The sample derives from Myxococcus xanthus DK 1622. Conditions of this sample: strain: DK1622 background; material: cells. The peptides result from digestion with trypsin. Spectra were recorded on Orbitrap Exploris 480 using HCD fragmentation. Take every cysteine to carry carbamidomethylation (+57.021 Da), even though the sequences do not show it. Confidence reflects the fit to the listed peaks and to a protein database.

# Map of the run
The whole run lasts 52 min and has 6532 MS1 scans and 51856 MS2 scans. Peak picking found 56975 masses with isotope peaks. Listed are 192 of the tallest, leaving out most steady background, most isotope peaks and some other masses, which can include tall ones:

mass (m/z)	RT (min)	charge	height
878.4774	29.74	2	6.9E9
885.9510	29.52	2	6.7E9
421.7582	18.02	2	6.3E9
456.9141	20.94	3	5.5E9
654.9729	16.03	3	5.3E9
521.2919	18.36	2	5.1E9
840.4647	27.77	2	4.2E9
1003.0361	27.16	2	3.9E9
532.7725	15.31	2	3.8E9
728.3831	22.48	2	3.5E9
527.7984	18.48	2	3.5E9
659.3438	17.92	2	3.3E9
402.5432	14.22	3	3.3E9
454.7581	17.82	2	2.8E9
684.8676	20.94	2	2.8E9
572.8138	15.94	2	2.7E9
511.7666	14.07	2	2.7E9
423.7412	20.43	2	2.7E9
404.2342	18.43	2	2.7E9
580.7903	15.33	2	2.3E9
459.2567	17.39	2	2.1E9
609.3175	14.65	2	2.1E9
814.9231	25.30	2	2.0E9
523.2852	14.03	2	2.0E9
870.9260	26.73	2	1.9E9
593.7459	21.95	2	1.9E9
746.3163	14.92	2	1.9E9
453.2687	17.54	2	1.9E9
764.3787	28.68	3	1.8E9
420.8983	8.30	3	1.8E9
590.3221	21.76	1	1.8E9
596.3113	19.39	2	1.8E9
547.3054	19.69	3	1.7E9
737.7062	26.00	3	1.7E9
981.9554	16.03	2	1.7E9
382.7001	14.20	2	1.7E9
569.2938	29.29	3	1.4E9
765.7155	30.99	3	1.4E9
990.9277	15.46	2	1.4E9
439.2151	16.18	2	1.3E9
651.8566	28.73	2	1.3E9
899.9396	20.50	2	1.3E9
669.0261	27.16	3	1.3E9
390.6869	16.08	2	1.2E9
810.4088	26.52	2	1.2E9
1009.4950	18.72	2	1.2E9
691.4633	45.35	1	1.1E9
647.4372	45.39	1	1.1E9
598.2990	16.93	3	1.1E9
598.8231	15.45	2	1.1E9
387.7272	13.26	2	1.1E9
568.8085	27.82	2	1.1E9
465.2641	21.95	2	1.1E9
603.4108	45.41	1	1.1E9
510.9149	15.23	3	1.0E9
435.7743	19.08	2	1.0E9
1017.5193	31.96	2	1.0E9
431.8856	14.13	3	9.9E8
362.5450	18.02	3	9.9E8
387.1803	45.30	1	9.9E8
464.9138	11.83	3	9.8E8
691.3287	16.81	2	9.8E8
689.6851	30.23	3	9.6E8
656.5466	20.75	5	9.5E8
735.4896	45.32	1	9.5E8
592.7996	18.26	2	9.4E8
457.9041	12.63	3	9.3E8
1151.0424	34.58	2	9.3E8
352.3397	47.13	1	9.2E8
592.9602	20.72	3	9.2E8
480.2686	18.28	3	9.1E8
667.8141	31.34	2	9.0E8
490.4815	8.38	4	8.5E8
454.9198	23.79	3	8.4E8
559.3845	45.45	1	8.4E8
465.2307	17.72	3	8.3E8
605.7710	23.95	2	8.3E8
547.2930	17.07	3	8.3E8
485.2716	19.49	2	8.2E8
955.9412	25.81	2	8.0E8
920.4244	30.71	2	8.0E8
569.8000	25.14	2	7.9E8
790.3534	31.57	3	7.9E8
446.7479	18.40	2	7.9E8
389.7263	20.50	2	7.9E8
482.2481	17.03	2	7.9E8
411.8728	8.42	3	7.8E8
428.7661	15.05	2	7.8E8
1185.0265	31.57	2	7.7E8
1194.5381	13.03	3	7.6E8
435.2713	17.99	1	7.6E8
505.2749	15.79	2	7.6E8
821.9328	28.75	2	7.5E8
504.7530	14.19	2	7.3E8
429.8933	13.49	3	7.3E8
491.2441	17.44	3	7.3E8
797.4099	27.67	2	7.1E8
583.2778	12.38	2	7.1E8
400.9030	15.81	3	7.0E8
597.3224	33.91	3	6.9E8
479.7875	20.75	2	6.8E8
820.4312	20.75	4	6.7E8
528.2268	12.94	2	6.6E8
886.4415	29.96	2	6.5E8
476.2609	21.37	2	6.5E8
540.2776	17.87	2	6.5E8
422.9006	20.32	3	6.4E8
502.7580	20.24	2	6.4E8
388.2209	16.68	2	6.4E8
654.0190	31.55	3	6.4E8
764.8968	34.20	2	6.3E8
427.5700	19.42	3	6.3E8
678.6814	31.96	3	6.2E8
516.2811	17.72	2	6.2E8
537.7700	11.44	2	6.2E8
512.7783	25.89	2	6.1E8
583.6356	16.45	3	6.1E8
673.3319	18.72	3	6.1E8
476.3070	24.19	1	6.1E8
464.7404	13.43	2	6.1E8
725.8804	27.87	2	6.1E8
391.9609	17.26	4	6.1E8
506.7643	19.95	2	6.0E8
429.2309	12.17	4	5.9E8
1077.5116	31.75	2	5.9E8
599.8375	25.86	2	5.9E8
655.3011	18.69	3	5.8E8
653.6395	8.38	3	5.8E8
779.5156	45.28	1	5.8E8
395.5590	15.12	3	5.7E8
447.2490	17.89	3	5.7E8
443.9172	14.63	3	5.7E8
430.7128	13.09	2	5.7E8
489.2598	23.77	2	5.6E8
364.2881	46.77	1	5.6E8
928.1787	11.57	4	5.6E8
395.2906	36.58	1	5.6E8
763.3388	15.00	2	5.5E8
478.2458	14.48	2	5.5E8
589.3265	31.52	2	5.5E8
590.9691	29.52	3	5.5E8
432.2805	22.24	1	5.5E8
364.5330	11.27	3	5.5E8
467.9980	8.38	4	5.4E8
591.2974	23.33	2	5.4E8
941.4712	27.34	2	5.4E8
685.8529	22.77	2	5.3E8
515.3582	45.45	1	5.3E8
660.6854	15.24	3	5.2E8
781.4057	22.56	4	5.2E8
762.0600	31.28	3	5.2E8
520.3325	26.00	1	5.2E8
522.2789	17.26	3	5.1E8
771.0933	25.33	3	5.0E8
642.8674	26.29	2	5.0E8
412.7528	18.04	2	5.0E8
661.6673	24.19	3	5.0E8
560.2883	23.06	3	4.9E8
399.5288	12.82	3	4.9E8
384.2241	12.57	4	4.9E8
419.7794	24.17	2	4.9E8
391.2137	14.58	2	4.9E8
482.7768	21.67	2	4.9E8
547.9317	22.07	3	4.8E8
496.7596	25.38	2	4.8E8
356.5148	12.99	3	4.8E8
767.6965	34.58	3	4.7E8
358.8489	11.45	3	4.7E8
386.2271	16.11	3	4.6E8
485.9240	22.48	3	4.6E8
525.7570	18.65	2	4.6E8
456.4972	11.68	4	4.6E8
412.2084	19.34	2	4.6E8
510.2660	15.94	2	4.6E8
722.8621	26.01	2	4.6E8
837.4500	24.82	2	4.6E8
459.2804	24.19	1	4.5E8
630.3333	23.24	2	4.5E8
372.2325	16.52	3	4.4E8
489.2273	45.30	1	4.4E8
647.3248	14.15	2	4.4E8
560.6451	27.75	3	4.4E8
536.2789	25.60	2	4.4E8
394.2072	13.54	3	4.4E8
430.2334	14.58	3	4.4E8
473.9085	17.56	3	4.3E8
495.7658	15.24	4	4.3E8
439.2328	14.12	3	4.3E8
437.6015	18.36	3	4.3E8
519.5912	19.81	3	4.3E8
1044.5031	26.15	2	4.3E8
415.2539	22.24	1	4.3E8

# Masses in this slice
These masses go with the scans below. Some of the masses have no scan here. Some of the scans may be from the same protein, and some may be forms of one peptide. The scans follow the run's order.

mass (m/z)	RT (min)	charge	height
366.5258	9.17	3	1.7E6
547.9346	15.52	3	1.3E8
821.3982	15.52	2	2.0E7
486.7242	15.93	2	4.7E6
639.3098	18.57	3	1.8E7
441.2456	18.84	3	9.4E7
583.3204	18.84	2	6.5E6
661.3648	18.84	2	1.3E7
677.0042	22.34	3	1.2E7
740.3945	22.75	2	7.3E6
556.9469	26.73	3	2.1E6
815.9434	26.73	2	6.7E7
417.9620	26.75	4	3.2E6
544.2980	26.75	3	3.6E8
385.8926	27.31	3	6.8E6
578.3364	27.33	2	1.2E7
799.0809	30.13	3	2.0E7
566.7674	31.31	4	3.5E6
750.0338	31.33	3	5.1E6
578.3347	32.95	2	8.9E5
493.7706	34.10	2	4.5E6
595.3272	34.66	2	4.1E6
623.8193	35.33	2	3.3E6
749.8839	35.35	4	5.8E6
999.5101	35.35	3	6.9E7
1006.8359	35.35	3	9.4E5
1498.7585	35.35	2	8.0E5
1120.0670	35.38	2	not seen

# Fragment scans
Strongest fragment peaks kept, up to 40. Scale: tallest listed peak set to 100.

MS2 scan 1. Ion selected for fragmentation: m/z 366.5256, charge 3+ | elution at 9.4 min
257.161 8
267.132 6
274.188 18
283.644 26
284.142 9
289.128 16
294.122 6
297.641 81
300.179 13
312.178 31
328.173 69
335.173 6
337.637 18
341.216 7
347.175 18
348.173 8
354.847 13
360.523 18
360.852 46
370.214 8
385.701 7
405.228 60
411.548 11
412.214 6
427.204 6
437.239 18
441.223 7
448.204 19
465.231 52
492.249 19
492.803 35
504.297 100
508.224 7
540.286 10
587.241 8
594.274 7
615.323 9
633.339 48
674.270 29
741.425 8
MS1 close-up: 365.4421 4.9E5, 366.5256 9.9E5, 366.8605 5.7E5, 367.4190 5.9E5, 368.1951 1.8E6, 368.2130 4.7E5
Fragment ions: 274.188 -> y2 +VR | 405.228 -> y3 +M | 504.297 -> y4 +V | 633.339 -> y5 +E | 385.701 -> y6++ +H | 328.173 -> b3 +RGN | 465.231 -> b4 +H | 594.274 -> b5 +E | 297.641 -> b5++ | 347.175 -> b6++ +V | 257.161 -> y2-NH3 | 615.323 -> y5-H2O | 448.204 -> b4-NH3 | 289.128 -> b5-NH3++ | 300.179 -> a3 | 437.239 -> a4 | 360.523 -> precursor-H2O+++ | 360.852 -> precursor-NH3+++
Sequences that fit:
#1 RGNHEVMVR (confidence 0.99)

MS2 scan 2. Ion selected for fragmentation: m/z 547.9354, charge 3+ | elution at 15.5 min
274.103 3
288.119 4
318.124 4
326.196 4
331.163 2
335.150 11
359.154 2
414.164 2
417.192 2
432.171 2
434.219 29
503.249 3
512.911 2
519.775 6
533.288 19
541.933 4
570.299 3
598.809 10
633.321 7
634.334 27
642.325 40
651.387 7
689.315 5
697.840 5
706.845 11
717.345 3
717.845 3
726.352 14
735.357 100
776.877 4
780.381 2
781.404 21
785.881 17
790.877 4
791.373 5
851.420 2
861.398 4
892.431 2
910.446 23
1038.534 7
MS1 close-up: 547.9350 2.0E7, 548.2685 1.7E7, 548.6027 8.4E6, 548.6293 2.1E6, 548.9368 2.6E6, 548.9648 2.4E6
Fragment ions: 335.150 -> y2 +CR | 434.219 -> y3 +V | 533.288 -> y4 +V | 634.334 -> y5 +T | 781.404 -> y6 +F | 910.446 -> y7 +E | 1038.534 -> y8 +K | 519.775 -> y8++ | 570.299 -> y9++ +T | 598.809 -> y10++ +G | 642.325 -> y11++ +S | 706.845 -> y12++ +E | 735.357 -> y13++ +G | 785.881 -> y14++ +T | 359.154 -> b4 | 861.398 -> b9 | 318.124 -> y2-NH3 | 417.192 -> y3-NH3 | 892.431 -> y7-H2O | 633.321 -> y11-H2O++ | 697.840 -> y12-H2O++ | 726.352 -> y13-H2O++ | 776.877 -> y14-H2O++ | 331.163 -> a4 | 541.933 -> precursor-H2O+++ | 274.103 -> internal GES | 288.119 -> internal TGE
Sequences that fit:
#1 ATGESGTKEFTVVCR (confidence 0.99)

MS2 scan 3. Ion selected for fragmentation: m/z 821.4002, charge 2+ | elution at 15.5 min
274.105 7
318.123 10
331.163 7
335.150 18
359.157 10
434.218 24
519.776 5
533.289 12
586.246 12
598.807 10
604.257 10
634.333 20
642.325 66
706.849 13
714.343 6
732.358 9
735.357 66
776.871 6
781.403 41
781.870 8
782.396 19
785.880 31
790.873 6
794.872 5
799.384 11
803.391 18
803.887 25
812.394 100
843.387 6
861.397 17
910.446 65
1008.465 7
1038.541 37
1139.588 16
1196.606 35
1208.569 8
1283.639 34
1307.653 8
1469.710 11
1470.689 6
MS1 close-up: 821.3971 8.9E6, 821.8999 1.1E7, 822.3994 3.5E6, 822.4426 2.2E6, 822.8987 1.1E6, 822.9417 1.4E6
The same neutral mass as scan 2, in a different charge state and at about the same time. Recurring here: that scan's y7, y8, y8++, y10++, y11++, y12++, y13++ and y14++.
Fragment ions: 335.150 -> y2 +CR | 434.218 -> y3 +V | 533.289 -> y4 +V | 634.333 -> y5 +T | 781.403 -> y6 +F | 910.446 -> y7 +E | 1038.541 -> y8 +K | 519.776 -> y8++ | 1139.588 -> y9 +T | 1196.606 -> y10 +G | 598.807 -> y10++ | 1283.639 -> y11 +S | 642.325 -> y11++ | 706.849 -> y12++ +E | 1469.710 -> y13 +G | 735.357 -> y13++ | 785.880 -> y14++ +T | 359.157 -> b4 | 604.257 -> b7 +SGT | 732.358 -> b8 +K | 861.397 -> b9 +E | 1008.465 -> b10 +F | 1307.653 -> b13 +TVV | 318.123 -> y2-NH3 | 776.871 -> y14-H2O++ | 586.246 -> b7-H2O | 714.343 -> b8-H2O | 843.387 -> b9-H2O | 331.163 -> a4 | 812.394 -> precursor-H2O++ | 274.105 -> internal GES
Sequences that fit:
#1 ATGESGTKEFTVVCR (confidence 0.99)

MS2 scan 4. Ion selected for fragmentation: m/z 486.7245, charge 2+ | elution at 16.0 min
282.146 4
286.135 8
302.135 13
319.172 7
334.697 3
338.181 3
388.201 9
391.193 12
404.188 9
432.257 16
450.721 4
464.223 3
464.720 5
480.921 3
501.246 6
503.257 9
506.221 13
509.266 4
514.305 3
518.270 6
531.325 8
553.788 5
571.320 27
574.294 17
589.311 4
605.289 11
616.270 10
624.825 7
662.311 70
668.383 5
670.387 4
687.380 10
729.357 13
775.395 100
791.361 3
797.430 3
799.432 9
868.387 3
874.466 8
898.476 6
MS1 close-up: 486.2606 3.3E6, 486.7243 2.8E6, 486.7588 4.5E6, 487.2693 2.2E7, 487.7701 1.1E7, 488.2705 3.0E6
Fragment ions: 338.181 -> y2 +YR | 501.246 -> y3 +Y | 616.270 -> y4 +D | 729.357 -> y5 +L
Sequences that fit:
#1 NELDYYR (confidence 0.75)
#2 other (confidence 0.25)

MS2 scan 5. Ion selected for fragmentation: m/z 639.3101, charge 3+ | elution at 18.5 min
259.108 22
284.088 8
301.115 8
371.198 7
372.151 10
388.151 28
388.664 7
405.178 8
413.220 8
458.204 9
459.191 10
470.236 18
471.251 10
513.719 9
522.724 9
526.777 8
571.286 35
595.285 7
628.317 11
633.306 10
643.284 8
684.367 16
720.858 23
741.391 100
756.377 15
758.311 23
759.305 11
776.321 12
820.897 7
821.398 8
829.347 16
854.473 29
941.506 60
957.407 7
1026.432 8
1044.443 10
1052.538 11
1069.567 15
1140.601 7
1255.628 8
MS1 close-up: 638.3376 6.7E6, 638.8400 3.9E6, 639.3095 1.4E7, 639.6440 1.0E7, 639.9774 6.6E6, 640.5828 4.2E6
Fragment ions: 470.236 -> y4 | 571.286 -> y5 +T | 684.367 -> y6 +L | 741.391 -> y7 +G | 371.198 -> y7++ | 854.473 -> y8 +L | 941.506 -> y9 +S | 1069.567 -> y10 +Q | 1140.601 -> y11 +A | 1255.628 -> y12 +D | 628.317 -> y12++ | 720.858 -> y14++ +GQ | 756.377 -> y15++ +A | 405.178 -> b3 +QFE | 776.321 -> b7 | 1052.538 -> y10-NH3 | 526.777 -> y10-NH3++ | 259.108 -> b2-NH3 | 388.151 -> b3-NH3 | 458.204 -> b4-H2O | 459.191 -> b4-NH3 | 643.284 -> b6-H2O | 758.311 -> b7-H2O | 829.347 -> b8-H2O | 957.407 -> b9-H2O | 1044.443 -> b10-H2O | 633.306 -> precursor-H2O+++ | 301.115 -> internal GQD | 372.151 -> internal AGQD
Sequences that fit:
#1 QFEAGQDAQSLGLTGHEK (confidence 0.99)

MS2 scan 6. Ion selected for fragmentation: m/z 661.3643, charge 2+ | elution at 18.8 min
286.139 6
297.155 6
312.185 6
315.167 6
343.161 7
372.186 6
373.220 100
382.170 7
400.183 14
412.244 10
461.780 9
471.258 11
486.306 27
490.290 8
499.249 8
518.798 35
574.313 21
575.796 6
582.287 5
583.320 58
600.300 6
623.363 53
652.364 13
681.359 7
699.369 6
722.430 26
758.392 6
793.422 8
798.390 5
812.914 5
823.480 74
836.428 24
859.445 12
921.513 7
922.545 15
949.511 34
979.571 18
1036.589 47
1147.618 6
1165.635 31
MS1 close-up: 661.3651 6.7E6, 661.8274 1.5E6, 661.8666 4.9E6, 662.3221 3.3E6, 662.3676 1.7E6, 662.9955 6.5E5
Fragment ions: 373.220 -> y3 +PTR | 486.306 -> y4 +I | 623.363 -> y5 +H | 722.430 -> y6 +V | 823.480 -> y7 +T | 412.244 -> y7++ | 922.545 -> y8 +V | 461.780 -> y8++ | 979.571 -> y9 +G | 490.290 -> y9++ | 1036.589 -> y10 +G | 518.798 -> y10++ | 1165.635 -> y11 +E | 583.320 -> y11++ | 286.139 -> b3 +GVE | 343.161 -> b4 +G | 400.183 -> b5 +G | 499.249 -> b6 +V | 600.300 -> b7 +T | 699.369 -> b8 +V | 836.428 -> b9 +H | 949.511 -> b10 +I | 1147.618 -> b12 +PT | 574.313 -> b12++ | 382.170 -> b5-H2O | 582.287 -> b7-H2O | 681.359 -> b8-H2O | 315.167 -> a4 | 372.186 -> a5 | 471.258 -> a6 | 921.513 -> a10 | 652.364 -> precursor-H2O++
Sequences that fit:
#1 GVEGGVTVHIPTR (confidence 0.99)

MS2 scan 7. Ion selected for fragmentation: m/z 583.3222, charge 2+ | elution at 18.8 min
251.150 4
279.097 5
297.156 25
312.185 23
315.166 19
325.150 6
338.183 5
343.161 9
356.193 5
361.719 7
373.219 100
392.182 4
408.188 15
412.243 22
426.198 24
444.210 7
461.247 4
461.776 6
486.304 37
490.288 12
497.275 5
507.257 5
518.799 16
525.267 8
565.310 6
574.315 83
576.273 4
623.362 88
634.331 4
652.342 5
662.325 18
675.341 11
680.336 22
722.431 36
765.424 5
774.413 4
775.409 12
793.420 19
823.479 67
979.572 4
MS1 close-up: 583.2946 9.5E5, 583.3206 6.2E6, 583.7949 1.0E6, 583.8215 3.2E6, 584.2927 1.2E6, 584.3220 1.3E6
Compared with scan 6, the neutral mass is about 156.08 Da lighter. The two peak together, so the shorter may have broken off the longer in the ion source. Recurring here: scan 6's y5, y6, y7, y7++, y8++, y9, y9++ and y10++. Moved by the same mass: scan 6's b6 to 343.161 (b4 here), b7 to 444.210 (b5 here), b9 to 680.336 (b7 here), b10 to 793.420 (b8 here).
Fragment ions: 373.219 -> y3 +PTR | 486.304 -> y4 +I | 623.362 -> y5 +H | 312.185 -> y5++ | 722.431 -> y6 +V | 361.719 -> y6++ | 823.479 -> y7 +T | 412.243 -> y7++ | 461.776 -> y8++ +V | 979.572 -> y9 +G | 490.288 -> y9++ | 518.799 -> y10++ +G | 343.161 -> b4 | 444.210 -> b5 +T | 680.336 -> b7 +VH | 793.420 -> b8 +I | 356.193 -> y3-NH3 | 325.150 -> b4-H2O | 426.198 -> b5-H2O | 525.267 -> b6-H2O | 662.325 -> b7-H2O | 775.409 -> b8-H2O | 315.166 -> a4 | 652.342 -> a7 | 765.424 -> a8 | 574.315 -> precursor-H2O++ | 251.150 -> internal HI | 338.183 -> internal TVH
Sequences that fit:
#1 EGGVTVHIPTR (confidence 0.99)

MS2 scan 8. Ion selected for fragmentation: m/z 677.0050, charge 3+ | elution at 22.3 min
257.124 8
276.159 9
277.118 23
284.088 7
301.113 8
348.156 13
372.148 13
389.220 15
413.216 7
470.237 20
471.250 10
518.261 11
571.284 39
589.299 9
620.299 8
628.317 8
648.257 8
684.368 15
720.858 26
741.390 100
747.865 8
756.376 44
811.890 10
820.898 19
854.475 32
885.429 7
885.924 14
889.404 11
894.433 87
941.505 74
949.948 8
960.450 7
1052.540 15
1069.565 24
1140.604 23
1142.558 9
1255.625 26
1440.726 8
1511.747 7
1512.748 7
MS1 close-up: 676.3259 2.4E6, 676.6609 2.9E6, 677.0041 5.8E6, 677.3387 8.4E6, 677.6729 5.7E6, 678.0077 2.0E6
Relative to scan 5, the neutral mass is about 113.08 Da heavier. Shared peaks include scan 5's y8, y9, y10, y11, y12, y12++, y14++ and y15++. Shifted by that mass: scan 5's b3 to 518.261 (b4 here), b7 to 889.404 (b8 here).
Fragment ions: 276.159 -> y2 +EK | 413.216 -> y3 +H | 470.237 -> y4 +G | 571.284 -> y5 +T | 684.368 -> y6 +L | 741.390 -> y7 +G | 854.475 -> y8 +L | 941.505 -> y9 +S | 1069.565 -> y10 +Q | 1140.604 -> y11 +A | 1255.625 -> y12 +D | 628.317 -> y12++ | 720.858 -> y14++ +GQ | 1511.747 -> y15 +A | 756.376 -> y15++ | 820.898 -> y16++ +E | 894.433 -> y17++ +F | 389.220 -> b3 +LQF | 518.261 -> b4 +E | 589.299 -> b5 +A | 889.404 -> b8 +GQD | 960.450 -> b9 +A | 1052.540 -> y10-NH3 | 747.865 -> y15-NH3++ | 811.890 -> y16-H2O++ | 885.429 -> y17-H2O++ | 885.924 -> y17-NH3++ | 949.948 -> y18-NH3++ | 257.124 -> internal AGQ | 277.118 -> internal FE | 301.113 -> internal GQD | 348.156 -> internal FEA | 1512.748 -> y15 13C
Sequences that fit:
#1 LQFEAGQDAQSLGLTGHEK (confidence 0.99)

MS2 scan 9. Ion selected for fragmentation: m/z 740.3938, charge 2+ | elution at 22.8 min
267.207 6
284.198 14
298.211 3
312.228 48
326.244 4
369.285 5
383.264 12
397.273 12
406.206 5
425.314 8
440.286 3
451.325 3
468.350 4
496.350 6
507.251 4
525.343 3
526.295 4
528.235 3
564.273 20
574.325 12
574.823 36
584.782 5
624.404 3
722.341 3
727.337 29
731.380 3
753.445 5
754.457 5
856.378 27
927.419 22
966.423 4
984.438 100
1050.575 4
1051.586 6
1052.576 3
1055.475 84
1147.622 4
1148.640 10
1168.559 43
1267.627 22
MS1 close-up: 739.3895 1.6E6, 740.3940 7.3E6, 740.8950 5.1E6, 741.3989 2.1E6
Fragment ions: 406.206 -> y4 | 507.251 -> y5 +T | 564.273 -> y6 +G | 727.337 -> y7 +Y | 856.378 -> y8 +E | 927.419 -> y9 +A | 984.438 -> y10 +G | 1055.475 -> y11 +A | 528.235 -> y11++ | 1168.559 -> y12 +L | 584.782 -> y12++ | 1267.627 -> y13 +V | 312.228 -> b3 +LVV | 425.314 -> b4 +L | 496.350 -> b5 +A | 624.404 -> b7 +GA | 753.445 -> b8 +E | 966.423 -> y10-H2O | 284.198 -> internal VLA | 383.264 -> internal VVLA
Sequences that fit:
#1 LVVLAGAEYGTGSSR (confidence 0.99)

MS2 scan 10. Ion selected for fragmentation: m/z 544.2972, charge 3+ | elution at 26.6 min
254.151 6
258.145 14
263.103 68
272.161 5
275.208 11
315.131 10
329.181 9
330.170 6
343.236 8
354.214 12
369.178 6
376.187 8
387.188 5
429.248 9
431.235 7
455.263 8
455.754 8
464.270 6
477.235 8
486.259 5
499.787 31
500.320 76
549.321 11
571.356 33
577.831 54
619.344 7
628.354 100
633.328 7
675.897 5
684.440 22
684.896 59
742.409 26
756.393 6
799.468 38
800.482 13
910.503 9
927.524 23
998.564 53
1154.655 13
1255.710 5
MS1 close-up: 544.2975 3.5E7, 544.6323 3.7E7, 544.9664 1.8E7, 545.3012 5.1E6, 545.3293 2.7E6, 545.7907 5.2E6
Fragment ions: 275.208 -> y2 +KK | 500.320 -> y4 +PQ | 571.356 -> y5 +A | 684.440 -> y6 +L | 799.468 -> y7 +D | 927.524 -> y8 +Q | 464.270 -> y8++ | 998.564 -> y9 +A | 499.787 -> y9++ | 549.321 -> y10++ +V | 1154.655 -> y11 +G | 577.831 -> y11++ | 1255.710 -> y12 +T | 628.354 -> y12++ | 684.896 -> y13++ +I | 742.409 -> y14++ +D | 263.103 -> b2 +FD | 376.187 -> b3 +I | 477.235 -> b4 +T | 633.328 -> b6 +GV | 910.503 -> y8-NH3 | 455.263 -> y8-H2O++ | 455.754 -> y8-NH3++ | 619.344 -> y12-H2O++ | 675.897 -> y13-H2O++ | 254.151 -> internal ITG-H2O | 258.145 -> internal TGV | 272.161 -> internal ITG | 315.131 -> internal AQD | 329.181 -> internal TGVA | 354.214 -> internal PQK | 387.188 -> internal DITG
Sequences that fit:
#1 FDITGVAQDLAPQKK (confidence 0.99)

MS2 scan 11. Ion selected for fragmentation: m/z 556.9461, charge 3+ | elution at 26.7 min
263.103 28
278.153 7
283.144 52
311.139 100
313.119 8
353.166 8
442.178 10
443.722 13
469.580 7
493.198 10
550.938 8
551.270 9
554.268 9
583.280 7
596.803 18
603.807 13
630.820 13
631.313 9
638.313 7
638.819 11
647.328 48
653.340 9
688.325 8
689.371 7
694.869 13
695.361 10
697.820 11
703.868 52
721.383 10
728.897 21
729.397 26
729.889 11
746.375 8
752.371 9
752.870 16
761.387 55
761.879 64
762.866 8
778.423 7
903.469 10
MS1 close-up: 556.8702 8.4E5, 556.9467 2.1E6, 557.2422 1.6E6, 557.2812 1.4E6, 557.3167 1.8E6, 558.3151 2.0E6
Fragment ions: 596.803 -> y11++ | 647.328 -> y12++ +T | 703.868 -> y13++ +I | 469.580 -> y13+++ | 761.387 -> y14++ +D | 263.103 -> b2 +FD | 638.819 -> y12-NH3++ | 694.869 -> y13-H2O++ | 695.361 -> y13-NH3++ | 752.371 -> y14-H2O++ | 550.938 -> precursor-H2O+++ | 551.270 -> precursor-NH3+++ | 752.870 -> y14-H2O++ 13C
Sequences that fit:
#1 FDITGVAQDLAPQKK + a calcium ion in place of two protons (+37.947 Da) (site open) (confidence 0.40)
#2 other (confidence 0.60)

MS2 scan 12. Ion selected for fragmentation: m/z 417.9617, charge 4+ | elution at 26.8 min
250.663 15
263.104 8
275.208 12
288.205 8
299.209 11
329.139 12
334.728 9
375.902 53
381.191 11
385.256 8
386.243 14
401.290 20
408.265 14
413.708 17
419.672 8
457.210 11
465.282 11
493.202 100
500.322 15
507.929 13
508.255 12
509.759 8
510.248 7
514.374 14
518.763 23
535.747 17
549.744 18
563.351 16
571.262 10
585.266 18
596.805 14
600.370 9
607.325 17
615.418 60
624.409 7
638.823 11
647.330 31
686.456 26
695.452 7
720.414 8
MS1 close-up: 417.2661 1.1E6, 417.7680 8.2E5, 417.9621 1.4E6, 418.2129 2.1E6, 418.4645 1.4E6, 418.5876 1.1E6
Compared with scan 10, the neutral mass is about 37.95 Da heavier. Shared peaks include scan 10's b2, y2 and y4. Shifted by that mass, divided by the ion's charge: scan 10's y9++ to 518.763, y11++ to 596.805, y12++ to 647.330.
Fragment ions: 275.208 -> y2 +KK | 500.322 -> y4 +PQ | 250.663 -> y4++ | 518.763 -> y9++ | 596.805 -> y11++ +GV | 647.330 -> y12++ +T | 507.929 -> y14+++ +DI | 263.104 -> b2 +FD | 385.256 -> y3-H2O | 386.243 -> y3-NH3 | 509.759 -> y9-H2O++ | 510.248 -> y9-NH3++ | 638.823 -> y12-NH3++ | 413.708 -> precursor-NH3++++
Sequences that fit:
#1 FDITGVAQDLAPQKK, carrying a calcium ion in place of two protons (+37.947 Da) at an undetermined site (confidence 0.90)

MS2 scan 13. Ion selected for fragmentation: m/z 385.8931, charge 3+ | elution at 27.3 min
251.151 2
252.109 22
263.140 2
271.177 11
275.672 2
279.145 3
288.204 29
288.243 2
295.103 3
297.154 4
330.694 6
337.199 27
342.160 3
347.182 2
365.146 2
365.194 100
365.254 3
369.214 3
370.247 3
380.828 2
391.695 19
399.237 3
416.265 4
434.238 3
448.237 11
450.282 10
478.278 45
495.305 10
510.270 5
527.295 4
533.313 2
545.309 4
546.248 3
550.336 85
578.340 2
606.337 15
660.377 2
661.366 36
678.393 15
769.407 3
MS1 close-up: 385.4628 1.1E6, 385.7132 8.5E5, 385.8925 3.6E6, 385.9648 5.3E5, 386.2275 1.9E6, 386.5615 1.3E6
Fragment ions: 288.204 -> y2 +LR | 550.336 -> y4 +YV | 275.672 -> y4++ | 678.393 -> y5 +Q | 252.109 -> b3 +HGG | 365.194 -> b4 +I | 478.278 -> b5 +L | 606.337 -> b6 +Q | 769.407 -> b7 +Y | 271.177 -> y2-NH3 | 370.247 -> y3-NH3 | 533.313 -> y4-NH3 | 661.366 -> y5-NH3 | 347.182 -> b4-H2O | 337.199 -> a4 | 450.282 -> a5 | 578.340 -> precursor++ | 263.140 -> internal YV
Sequences that fit:
#1 HGGILQYVLR (confidence 0.99)

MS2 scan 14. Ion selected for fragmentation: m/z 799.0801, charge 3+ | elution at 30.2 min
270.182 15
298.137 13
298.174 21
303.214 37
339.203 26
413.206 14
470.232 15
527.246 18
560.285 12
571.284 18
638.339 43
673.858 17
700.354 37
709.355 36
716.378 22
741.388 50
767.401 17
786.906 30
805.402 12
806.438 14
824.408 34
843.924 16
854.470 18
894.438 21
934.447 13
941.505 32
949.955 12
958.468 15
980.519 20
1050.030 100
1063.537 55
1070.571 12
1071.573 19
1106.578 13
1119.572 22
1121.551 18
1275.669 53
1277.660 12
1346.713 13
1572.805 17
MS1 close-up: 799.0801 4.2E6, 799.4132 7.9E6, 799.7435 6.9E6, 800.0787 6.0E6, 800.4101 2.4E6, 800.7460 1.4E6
Relative to scan 8, this peptide measures about 366.23 Da heavier. The peaks in common include that scan's y4, y5, y7, y8, y9 and y17++.
Fragment ions: 470.232 -> y4 | 571.284 -> y5 +T | 741.388 -> y7 +GL | 854.470 -> y8 +L | 941.505 -> y9 +S | 894.438 -> y17++ | 958.468 -> y18++ +Q | 1063.537 -> y20++ +PL | 709.355 -> y20+++ | 270.182 -> b3 +GVL | 949.955 -> y18-NH3++ | 339.203 -> internal PLQ
Sequences that fit:
#1 GVLPLQFEAGQDAQSLGLTGHEK (confidence 0.90)

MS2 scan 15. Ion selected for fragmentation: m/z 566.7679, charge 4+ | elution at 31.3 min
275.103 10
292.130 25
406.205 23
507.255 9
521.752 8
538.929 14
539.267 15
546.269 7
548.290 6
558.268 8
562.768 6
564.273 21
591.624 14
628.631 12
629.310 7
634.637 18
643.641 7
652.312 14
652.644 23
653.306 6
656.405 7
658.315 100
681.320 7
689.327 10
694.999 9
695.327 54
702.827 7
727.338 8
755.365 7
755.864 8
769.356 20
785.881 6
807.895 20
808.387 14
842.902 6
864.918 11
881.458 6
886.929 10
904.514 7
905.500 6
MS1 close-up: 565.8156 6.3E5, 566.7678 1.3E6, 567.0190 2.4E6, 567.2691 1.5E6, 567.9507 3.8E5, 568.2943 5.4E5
Fragment ions: 406.205 -> y4 | 507.255 -> y5 +T | 564.273 -> y6 +G | 727.338 -> y7 +Y | 702.827 -> y14++ | 807.895 -> y16++ +PL | 886.929 -> y18++ +GT | 292.130 -> b2 +YQ | 546.269 -> y6-H2O | 275.103 -> b2-NH3
Sequences that fit:
#1 YQAEGTPLVVLAGAEYGTGSSR plus a calcium ion in place of two protons (+37.947 Da), site not determined (confidence 0.40)
#2 other (confidence 0.60)

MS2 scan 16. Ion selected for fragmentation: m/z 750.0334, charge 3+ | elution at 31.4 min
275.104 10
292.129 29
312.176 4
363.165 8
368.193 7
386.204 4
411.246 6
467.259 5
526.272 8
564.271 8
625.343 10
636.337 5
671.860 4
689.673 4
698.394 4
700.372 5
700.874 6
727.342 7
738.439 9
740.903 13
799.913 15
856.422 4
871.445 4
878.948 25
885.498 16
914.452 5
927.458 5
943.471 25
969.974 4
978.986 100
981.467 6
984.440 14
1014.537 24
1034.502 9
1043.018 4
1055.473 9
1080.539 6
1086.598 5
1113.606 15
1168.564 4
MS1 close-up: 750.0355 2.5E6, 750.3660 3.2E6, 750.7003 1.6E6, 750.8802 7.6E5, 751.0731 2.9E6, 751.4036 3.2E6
Fragment ions: none made
Sequences that fit: no peptide assigned

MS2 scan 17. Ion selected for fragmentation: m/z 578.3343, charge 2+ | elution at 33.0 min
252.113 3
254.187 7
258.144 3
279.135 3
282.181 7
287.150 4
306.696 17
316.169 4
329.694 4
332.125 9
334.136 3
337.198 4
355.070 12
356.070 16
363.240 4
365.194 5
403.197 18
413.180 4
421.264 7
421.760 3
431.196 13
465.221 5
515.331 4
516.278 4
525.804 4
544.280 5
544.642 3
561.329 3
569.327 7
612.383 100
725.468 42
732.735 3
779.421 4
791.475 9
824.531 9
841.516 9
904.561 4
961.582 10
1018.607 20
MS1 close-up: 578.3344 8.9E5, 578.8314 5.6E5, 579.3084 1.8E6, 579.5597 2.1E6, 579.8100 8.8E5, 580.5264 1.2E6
Fragment ions: 791.475 -> y6 | 904.561 -> y7 +I | 961.582 -> y8 +G | 1018.607 -> y9 +G | 252.113 -> b3 +HGG | 365.194 -> b4 +I | 337.198 -> a4 | 569.327 -> precursor-H2O++
Sequences that fit:
#1 HGGILQYVLR (confidence 0.90)

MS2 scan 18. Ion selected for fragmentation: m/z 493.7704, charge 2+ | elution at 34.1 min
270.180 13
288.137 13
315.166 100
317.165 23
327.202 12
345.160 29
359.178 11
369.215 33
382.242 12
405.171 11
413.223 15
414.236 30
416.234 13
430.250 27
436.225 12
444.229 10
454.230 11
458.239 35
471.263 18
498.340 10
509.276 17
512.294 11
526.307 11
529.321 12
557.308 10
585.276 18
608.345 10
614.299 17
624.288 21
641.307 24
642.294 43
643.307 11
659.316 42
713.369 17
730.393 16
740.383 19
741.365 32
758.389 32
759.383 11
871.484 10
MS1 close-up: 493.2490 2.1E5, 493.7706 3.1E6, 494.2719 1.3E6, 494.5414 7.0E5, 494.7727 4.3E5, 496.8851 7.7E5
Fragment ions: 315.166 -> b3 +SNL | 414.236 -> b4 +V | 471.263 -> b5 +G | 659.316 -> b7 +MG | 758.389 -> b8 +V | 871.484 -> b9 +L | 454.230 -> b5-NH3 | 585.276 -> b6-NH3 | 641.307 -> b7-H2O | 642.294 -> b7-NH3 | 740.383 -> b8-H2O | 741.365 -> b8-NH3 | 730.393 -> a8 | 270.180 -> internal LVG | 288.137 -> internal VGM | 327.202 -> internal NLV | 345.160 -> internal VGMG
Sequences that fit:
#1 SNLVGMGVLP (confidence 0.98)

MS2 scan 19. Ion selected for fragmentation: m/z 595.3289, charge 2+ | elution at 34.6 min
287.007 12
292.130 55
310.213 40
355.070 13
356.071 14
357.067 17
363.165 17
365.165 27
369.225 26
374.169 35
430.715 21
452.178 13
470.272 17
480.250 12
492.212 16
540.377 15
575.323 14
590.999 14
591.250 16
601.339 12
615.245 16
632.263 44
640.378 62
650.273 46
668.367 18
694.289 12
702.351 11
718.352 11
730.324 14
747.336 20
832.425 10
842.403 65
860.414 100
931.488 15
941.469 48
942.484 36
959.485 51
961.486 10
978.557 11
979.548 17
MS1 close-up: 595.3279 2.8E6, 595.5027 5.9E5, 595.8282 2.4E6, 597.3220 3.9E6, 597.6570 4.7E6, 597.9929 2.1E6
Fragment ions: 540.377 -> y5 | 292.130 -> b2 +YQ | 363.165 -> b3 +A | 492.212 -> b4 +E | 650.273 -> b6 +GT | 747.336 -> b7 +P | 860.414 -> b8 +L | 959.485 -> b9 +V | 632.263 -> b6-H2O | 842.403 -> b8-H2O | 941.469 -> b9-H2O | 832.425 -> a8 | 931.488 -> a9 | 310.213 -> internal PLV
Sequences that fit:
#1 YQAEGTPLVVL (confidence 0.98)

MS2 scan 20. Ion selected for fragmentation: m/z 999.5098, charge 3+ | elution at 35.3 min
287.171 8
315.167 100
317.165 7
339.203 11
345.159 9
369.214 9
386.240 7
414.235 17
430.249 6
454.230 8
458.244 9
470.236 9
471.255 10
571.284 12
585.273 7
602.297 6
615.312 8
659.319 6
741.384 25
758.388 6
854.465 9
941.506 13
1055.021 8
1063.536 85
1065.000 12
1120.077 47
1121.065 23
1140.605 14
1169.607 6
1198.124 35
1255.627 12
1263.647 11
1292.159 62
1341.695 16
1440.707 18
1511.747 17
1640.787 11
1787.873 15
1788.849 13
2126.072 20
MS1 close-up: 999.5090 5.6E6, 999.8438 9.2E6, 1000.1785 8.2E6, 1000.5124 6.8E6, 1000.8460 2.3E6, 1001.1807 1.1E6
Against scan 14, this peptide measures about 601.29 Da heavier. Shared peaks include scan 14's y4, y5, y7, y8, y9 and y20++.
Fragment ions: 470.236 -> y4 | 571.284 -> y5 +T | 741.384 -> y7 +GL | 854.465 -> y8 +L | 941.506 -> y9 +S | 1140.605 -> y11 +AQ | 1255.627 -> y12 +D | 1440.707 -> y14 +GQ | 1511.747 -> y15 +A | 1640.787 -> y16 +E | 1787.873 -> y17 +F | 2126.072 -> y20 +PLQ | 1063.536 -> y20++ | 1120.077 -> y21++ +L | 1169.607 -> y22++ +V | 1198.124 -> y23++ +G | 1263.647 -> y24++ +M | 1292.159 -> y25++ +G | 1341.695 -> y26++ +V | 315.167 -> b3 +SNL | 414.235 -> b4 +V | 471.255 -> b5 +G | 602.297 -> b6 +M | 659.319 -> b7 +G | 758.388 -> b8 +V | 1055.021 -> y20-NH3++ | 454.230 -> b5-NH3 | 585.273 -> b6-NH3 | 287.171 -> a3 | 386.240 -> a4 | 339.203 -> internal PLQ | 345.159 -> internal VGMG | 615.312 -> internal PLQFE
Sequences that fit:
#1 SNLVGMGVLPLQFEAGQDAQSLGLTGHEK (confidence 0.99)

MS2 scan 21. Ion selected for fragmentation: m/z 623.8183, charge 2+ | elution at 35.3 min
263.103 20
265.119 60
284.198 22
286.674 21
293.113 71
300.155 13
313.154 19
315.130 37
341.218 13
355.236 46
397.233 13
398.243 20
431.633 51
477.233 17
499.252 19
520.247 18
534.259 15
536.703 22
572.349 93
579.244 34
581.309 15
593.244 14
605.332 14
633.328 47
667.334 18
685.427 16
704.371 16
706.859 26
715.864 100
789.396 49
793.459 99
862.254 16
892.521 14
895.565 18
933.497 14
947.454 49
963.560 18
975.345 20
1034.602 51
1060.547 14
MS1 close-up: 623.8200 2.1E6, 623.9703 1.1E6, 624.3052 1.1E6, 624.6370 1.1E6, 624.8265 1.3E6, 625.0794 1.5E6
Against scan 10, the neutral mass is about 384.25 Da lighter. Recurring here: that scan's b2, b4 and b6.
Fragment ions: 263.103 -> b2 +FD | 477.233 -> b4 +IT | 534.259 -> b5 +G | 633.328 -> b6 +V | 704.371 -> b7 +A | 947.454 -> b9 +QD | 1060.547 -> b10 +L | 605.332 -> a6
Sequences that fit:
#1 FDITGVAQDLAP (confidence 0.90)

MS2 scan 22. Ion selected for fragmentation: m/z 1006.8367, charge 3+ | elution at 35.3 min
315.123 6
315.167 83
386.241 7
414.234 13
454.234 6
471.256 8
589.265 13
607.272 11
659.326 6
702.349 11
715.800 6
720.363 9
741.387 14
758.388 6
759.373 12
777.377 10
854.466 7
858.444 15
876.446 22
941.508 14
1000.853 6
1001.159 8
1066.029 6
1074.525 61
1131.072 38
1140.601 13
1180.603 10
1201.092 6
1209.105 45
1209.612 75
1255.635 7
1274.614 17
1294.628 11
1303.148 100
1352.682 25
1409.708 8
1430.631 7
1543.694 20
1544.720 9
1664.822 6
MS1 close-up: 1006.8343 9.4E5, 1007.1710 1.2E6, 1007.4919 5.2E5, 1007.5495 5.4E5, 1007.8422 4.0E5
Fragment ions: 741.387 -> y7 | 854.466 -> y8 +L | 941.508 -> y9 +S | 1140.601 -> y11 +AQ | 1255.635 -> y12 +D | 1074.525 -> y20++ | 1131.072 -> y21++ +L | 1180.603 -> y22++ +V | 1209.105 -> y23++ +G | 1274.614 -> y24++ +M | 1303.148 -> y25++ +G | 1352.682 -> y26++ +V | 315.167 -> b3 +SNL | 414.234 -> b4 +V | 471.256 -> b5 +G | 659.326 -> b7 +MG | 758.388 -> b8 +V | 1294.628 -> y25-NH3++ | 454.234 -> b5-NH3 | 386.241 -> a4 | 1000.853 -> precursor-H2O+++ | 1001.159 -> precursor-NH3+++ | 1209.612 -> y23++ 13C
Sequences that fit:
#1 SNLVGMGVLPLQFEAGQDAQSLGLTGHEK with a sodium ion in place of a proton (+21.982 Da) (unlocalised) (confidence 0.40)
#2 other (confidence 0.60)

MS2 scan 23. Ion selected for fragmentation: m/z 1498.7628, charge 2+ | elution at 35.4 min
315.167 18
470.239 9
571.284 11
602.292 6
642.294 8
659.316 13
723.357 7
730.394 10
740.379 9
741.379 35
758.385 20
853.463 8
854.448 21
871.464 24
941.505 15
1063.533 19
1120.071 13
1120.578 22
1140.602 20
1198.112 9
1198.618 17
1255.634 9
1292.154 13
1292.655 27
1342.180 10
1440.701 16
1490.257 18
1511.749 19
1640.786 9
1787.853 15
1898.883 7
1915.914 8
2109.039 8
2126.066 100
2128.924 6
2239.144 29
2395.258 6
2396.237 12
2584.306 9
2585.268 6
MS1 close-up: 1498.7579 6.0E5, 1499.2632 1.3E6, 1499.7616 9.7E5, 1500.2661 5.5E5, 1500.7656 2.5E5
Same neutral mass as scan 20, in a different charge state and at about the same time. Shared peaks include that scan's y15, y16, y17, y20, y20++, y21++, y23++ and y25++.
Fragment ions: 470.239 -> y4 | 571.284 -> y5 +T | 741.379 -> y7 +GL | 941.505 -> y9 +SL | 1140.602 -> y11 +AQ | 1255.634 -> y12 +D | 1440.701 -> y14 +GQ | 1511.749 -> y15 +A | 1640.786 -> y16 +E | 1787.853 -> y17 +F | 1915.914 -> y18 +Q | 2126.066 -> y20 +PL | 1063.533 -> y20++ | 2239.144 -> y21 +L | 1120.071 -> y21++ | 2395.258 -> y23 +GV | 1198.112 -> y23++ | 1292.154 -> y25++ +GM | 315.167 -> b3 +SNL | 602.292 -> b6 +VGM | 659.316 -> b7 +G | 758.385 -> b8 +V | 871.464 -> b9 +L | 2584.306 -> b26 | 1898.883 -> y18-NH3 | 2109.039 -> y20-NH3 | 642.294 -> b7-NH3 | 740.379 -> b8-H2O | 853.463 -> b9-H2O | 854.448 -> b9-NH3 | 730.394 -> a8 | 1490.257 -> precursor-NH3++ | 1120.578 -> y21++ 13C | 1198.618 -> y23++ 13C | 1292.655 -> y25++ 13C
Sequences that fit:
#1 SNLVGMGVLPLQFEAGQDAQSLGLTGHEK (confidence 0.99)

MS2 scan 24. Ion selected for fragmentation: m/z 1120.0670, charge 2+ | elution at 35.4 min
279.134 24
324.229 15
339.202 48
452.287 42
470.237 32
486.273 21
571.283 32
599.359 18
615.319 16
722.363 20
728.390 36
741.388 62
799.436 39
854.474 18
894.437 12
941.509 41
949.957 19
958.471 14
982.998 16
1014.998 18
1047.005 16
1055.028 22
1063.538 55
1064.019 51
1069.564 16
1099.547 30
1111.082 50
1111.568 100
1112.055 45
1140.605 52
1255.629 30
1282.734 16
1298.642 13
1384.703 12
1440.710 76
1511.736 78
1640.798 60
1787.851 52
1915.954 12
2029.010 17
Compared with scan 14, the neutral mass is about 156.10 Da lighter. Recurring here: that scan's y4, y5, y7, y8, y9, y17++, y18++ and y20++.
Fragment ions: 470.237 -> y4 | 571.283 -> y5 +T | 741.388 -> y7 +GL | 854.474 -> y8 +L | 941.509 -> y9 +S | 1069.564 -> y10 +Q | 1140.605 -> y11 +A | 1255.629 -> y12 +D | 1440.710 -> y14 +GQ | 1511.736 -> y15 +A | 1640.798 -> y16 +E | 1787.851 -> y17 +F | 894.437 -> y17++ | 958.471 -> y18++ +Q | 2029.010 -> y19 +L | 1014.998 -> y19++ | 1063.538 -> y20++ +P | 324.229 -> b3 +LPL | 452.287 -> b4 +Q | 599.359 -> b5 +F | 728.390 -> b6 +E | 799.436 -> b7 +A | 1099.547 -> b10 +GQD | 1298.642 -> b12 +AQ | 1047.005 -> b20++ | 949.957 -> y18-NH3++ | 1055.028 -> y20-NH3++ | 1111.082 -> precursor-H2O++ | 1111.568 -> precursor-NH3++ | 339.202 -> internal PLQ | 486.273 -> internal PLQF | 615.319 -> internal PLQFE
Sequences that fit:
#1 LPLQFEAGQDAQSLGLTGHEK (confidence 0.99)

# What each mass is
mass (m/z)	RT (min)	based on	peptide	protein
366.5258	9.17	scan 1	RGNHEVMVR	acnA
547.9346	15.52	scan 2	ATGESGTKEFTVVCR	acnA
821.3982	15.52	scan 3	ATGESGTKEFTVVCR	acnA
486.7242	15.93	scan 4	NELDYYR (uncertain)	acnA, if the peptide is right
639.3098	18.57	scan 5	QFEAGQDAQSLGLTGHEK	acnA
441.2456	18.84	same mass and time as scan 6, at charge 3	GVEGGVTVHIPTR	acnA
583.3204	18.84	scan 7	EGGVTVHIPTR	acnA
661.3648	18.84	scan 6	GVEGGVTVHIPTR	acnA
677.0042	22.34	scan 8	LQFEAGQDAQSLGLTGHEK	acnA
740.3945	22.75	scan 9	LVVLAGAEYGTGSSR	acnA
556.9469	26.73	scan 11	FDITGVAQDLAPQKK, carrying a calcium ion in place of two protons (+37.947 Da) at an undetermined site (only a guess)	acnA, if the peptide is right
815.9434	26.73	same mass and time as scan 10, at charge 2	FDITGVAQDLAPQKK	acnA
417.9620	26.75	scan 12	FDITGVAQDLAPQKK and a calcium ion in place of two protons (+37.947 Da), position not fixed by the fragments	acnA
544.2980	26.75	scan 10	FDITGVAQDLAPQKK	acnA
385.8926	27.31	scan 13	HGGILQYVLR	acnA
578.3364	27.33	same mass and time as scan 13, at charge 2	HGGILQYVLR	acnA
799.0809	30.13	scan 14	GVLPLQFEAGQDAQSLGLTGHEK	acnA
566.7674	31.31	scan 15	YQAEGTPLVVLAGAEYGTGSSR with a calcium ion in place of two protons (+37.947 Da) (unlocalised) (only a guess)	acnA, if the peptide is right
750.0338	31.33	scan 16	unknown	-
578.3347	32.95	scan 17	HGGILQYVLR	acnA
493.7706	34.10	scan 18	SNLVGMGVLP	acnA
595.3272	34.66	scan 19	YQAEGTPLVVL	acnA
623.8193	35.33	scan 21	FDITGVAQDLAP	acnA
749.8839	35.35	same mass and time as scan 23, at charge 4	SNLVGMGVLPLQFEAGQDAQSLGLTGHEK	acnA
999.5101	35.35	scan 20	SNLVGMGVLPLQFEAGQDAQSLGLTGHEK	acnA
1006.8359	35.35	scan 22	SNLVGMGVLPLQFEAGQDAQSLGLTGHEK with a sodium ion in place of a proton (+21.982 Da) (unlocalised) (only a guess)	acnA, if the peptide is right
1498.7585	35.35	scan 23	SNLVGMGVLPLQFEAGQDAQSLGLTGHEK	acnA
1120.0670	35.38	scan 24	LPLQFEAGQDAQSLGLTGHEK	acnA

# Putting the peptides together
- Scans 1, 2, 3, 5, 6, 7, 8, 9, 10, 12, 13, 14, 17, 18, 19, 20, 21, 23 and 24: 15 peptides of Aconitate hydratase (acnA, Q1DCK3). These scans cover residues 727-735, 750-762, 774-795, 821-864, 869-883 and 895-904 of its 909 residues. Scans 4, 11, 15 and 22 may belong here too.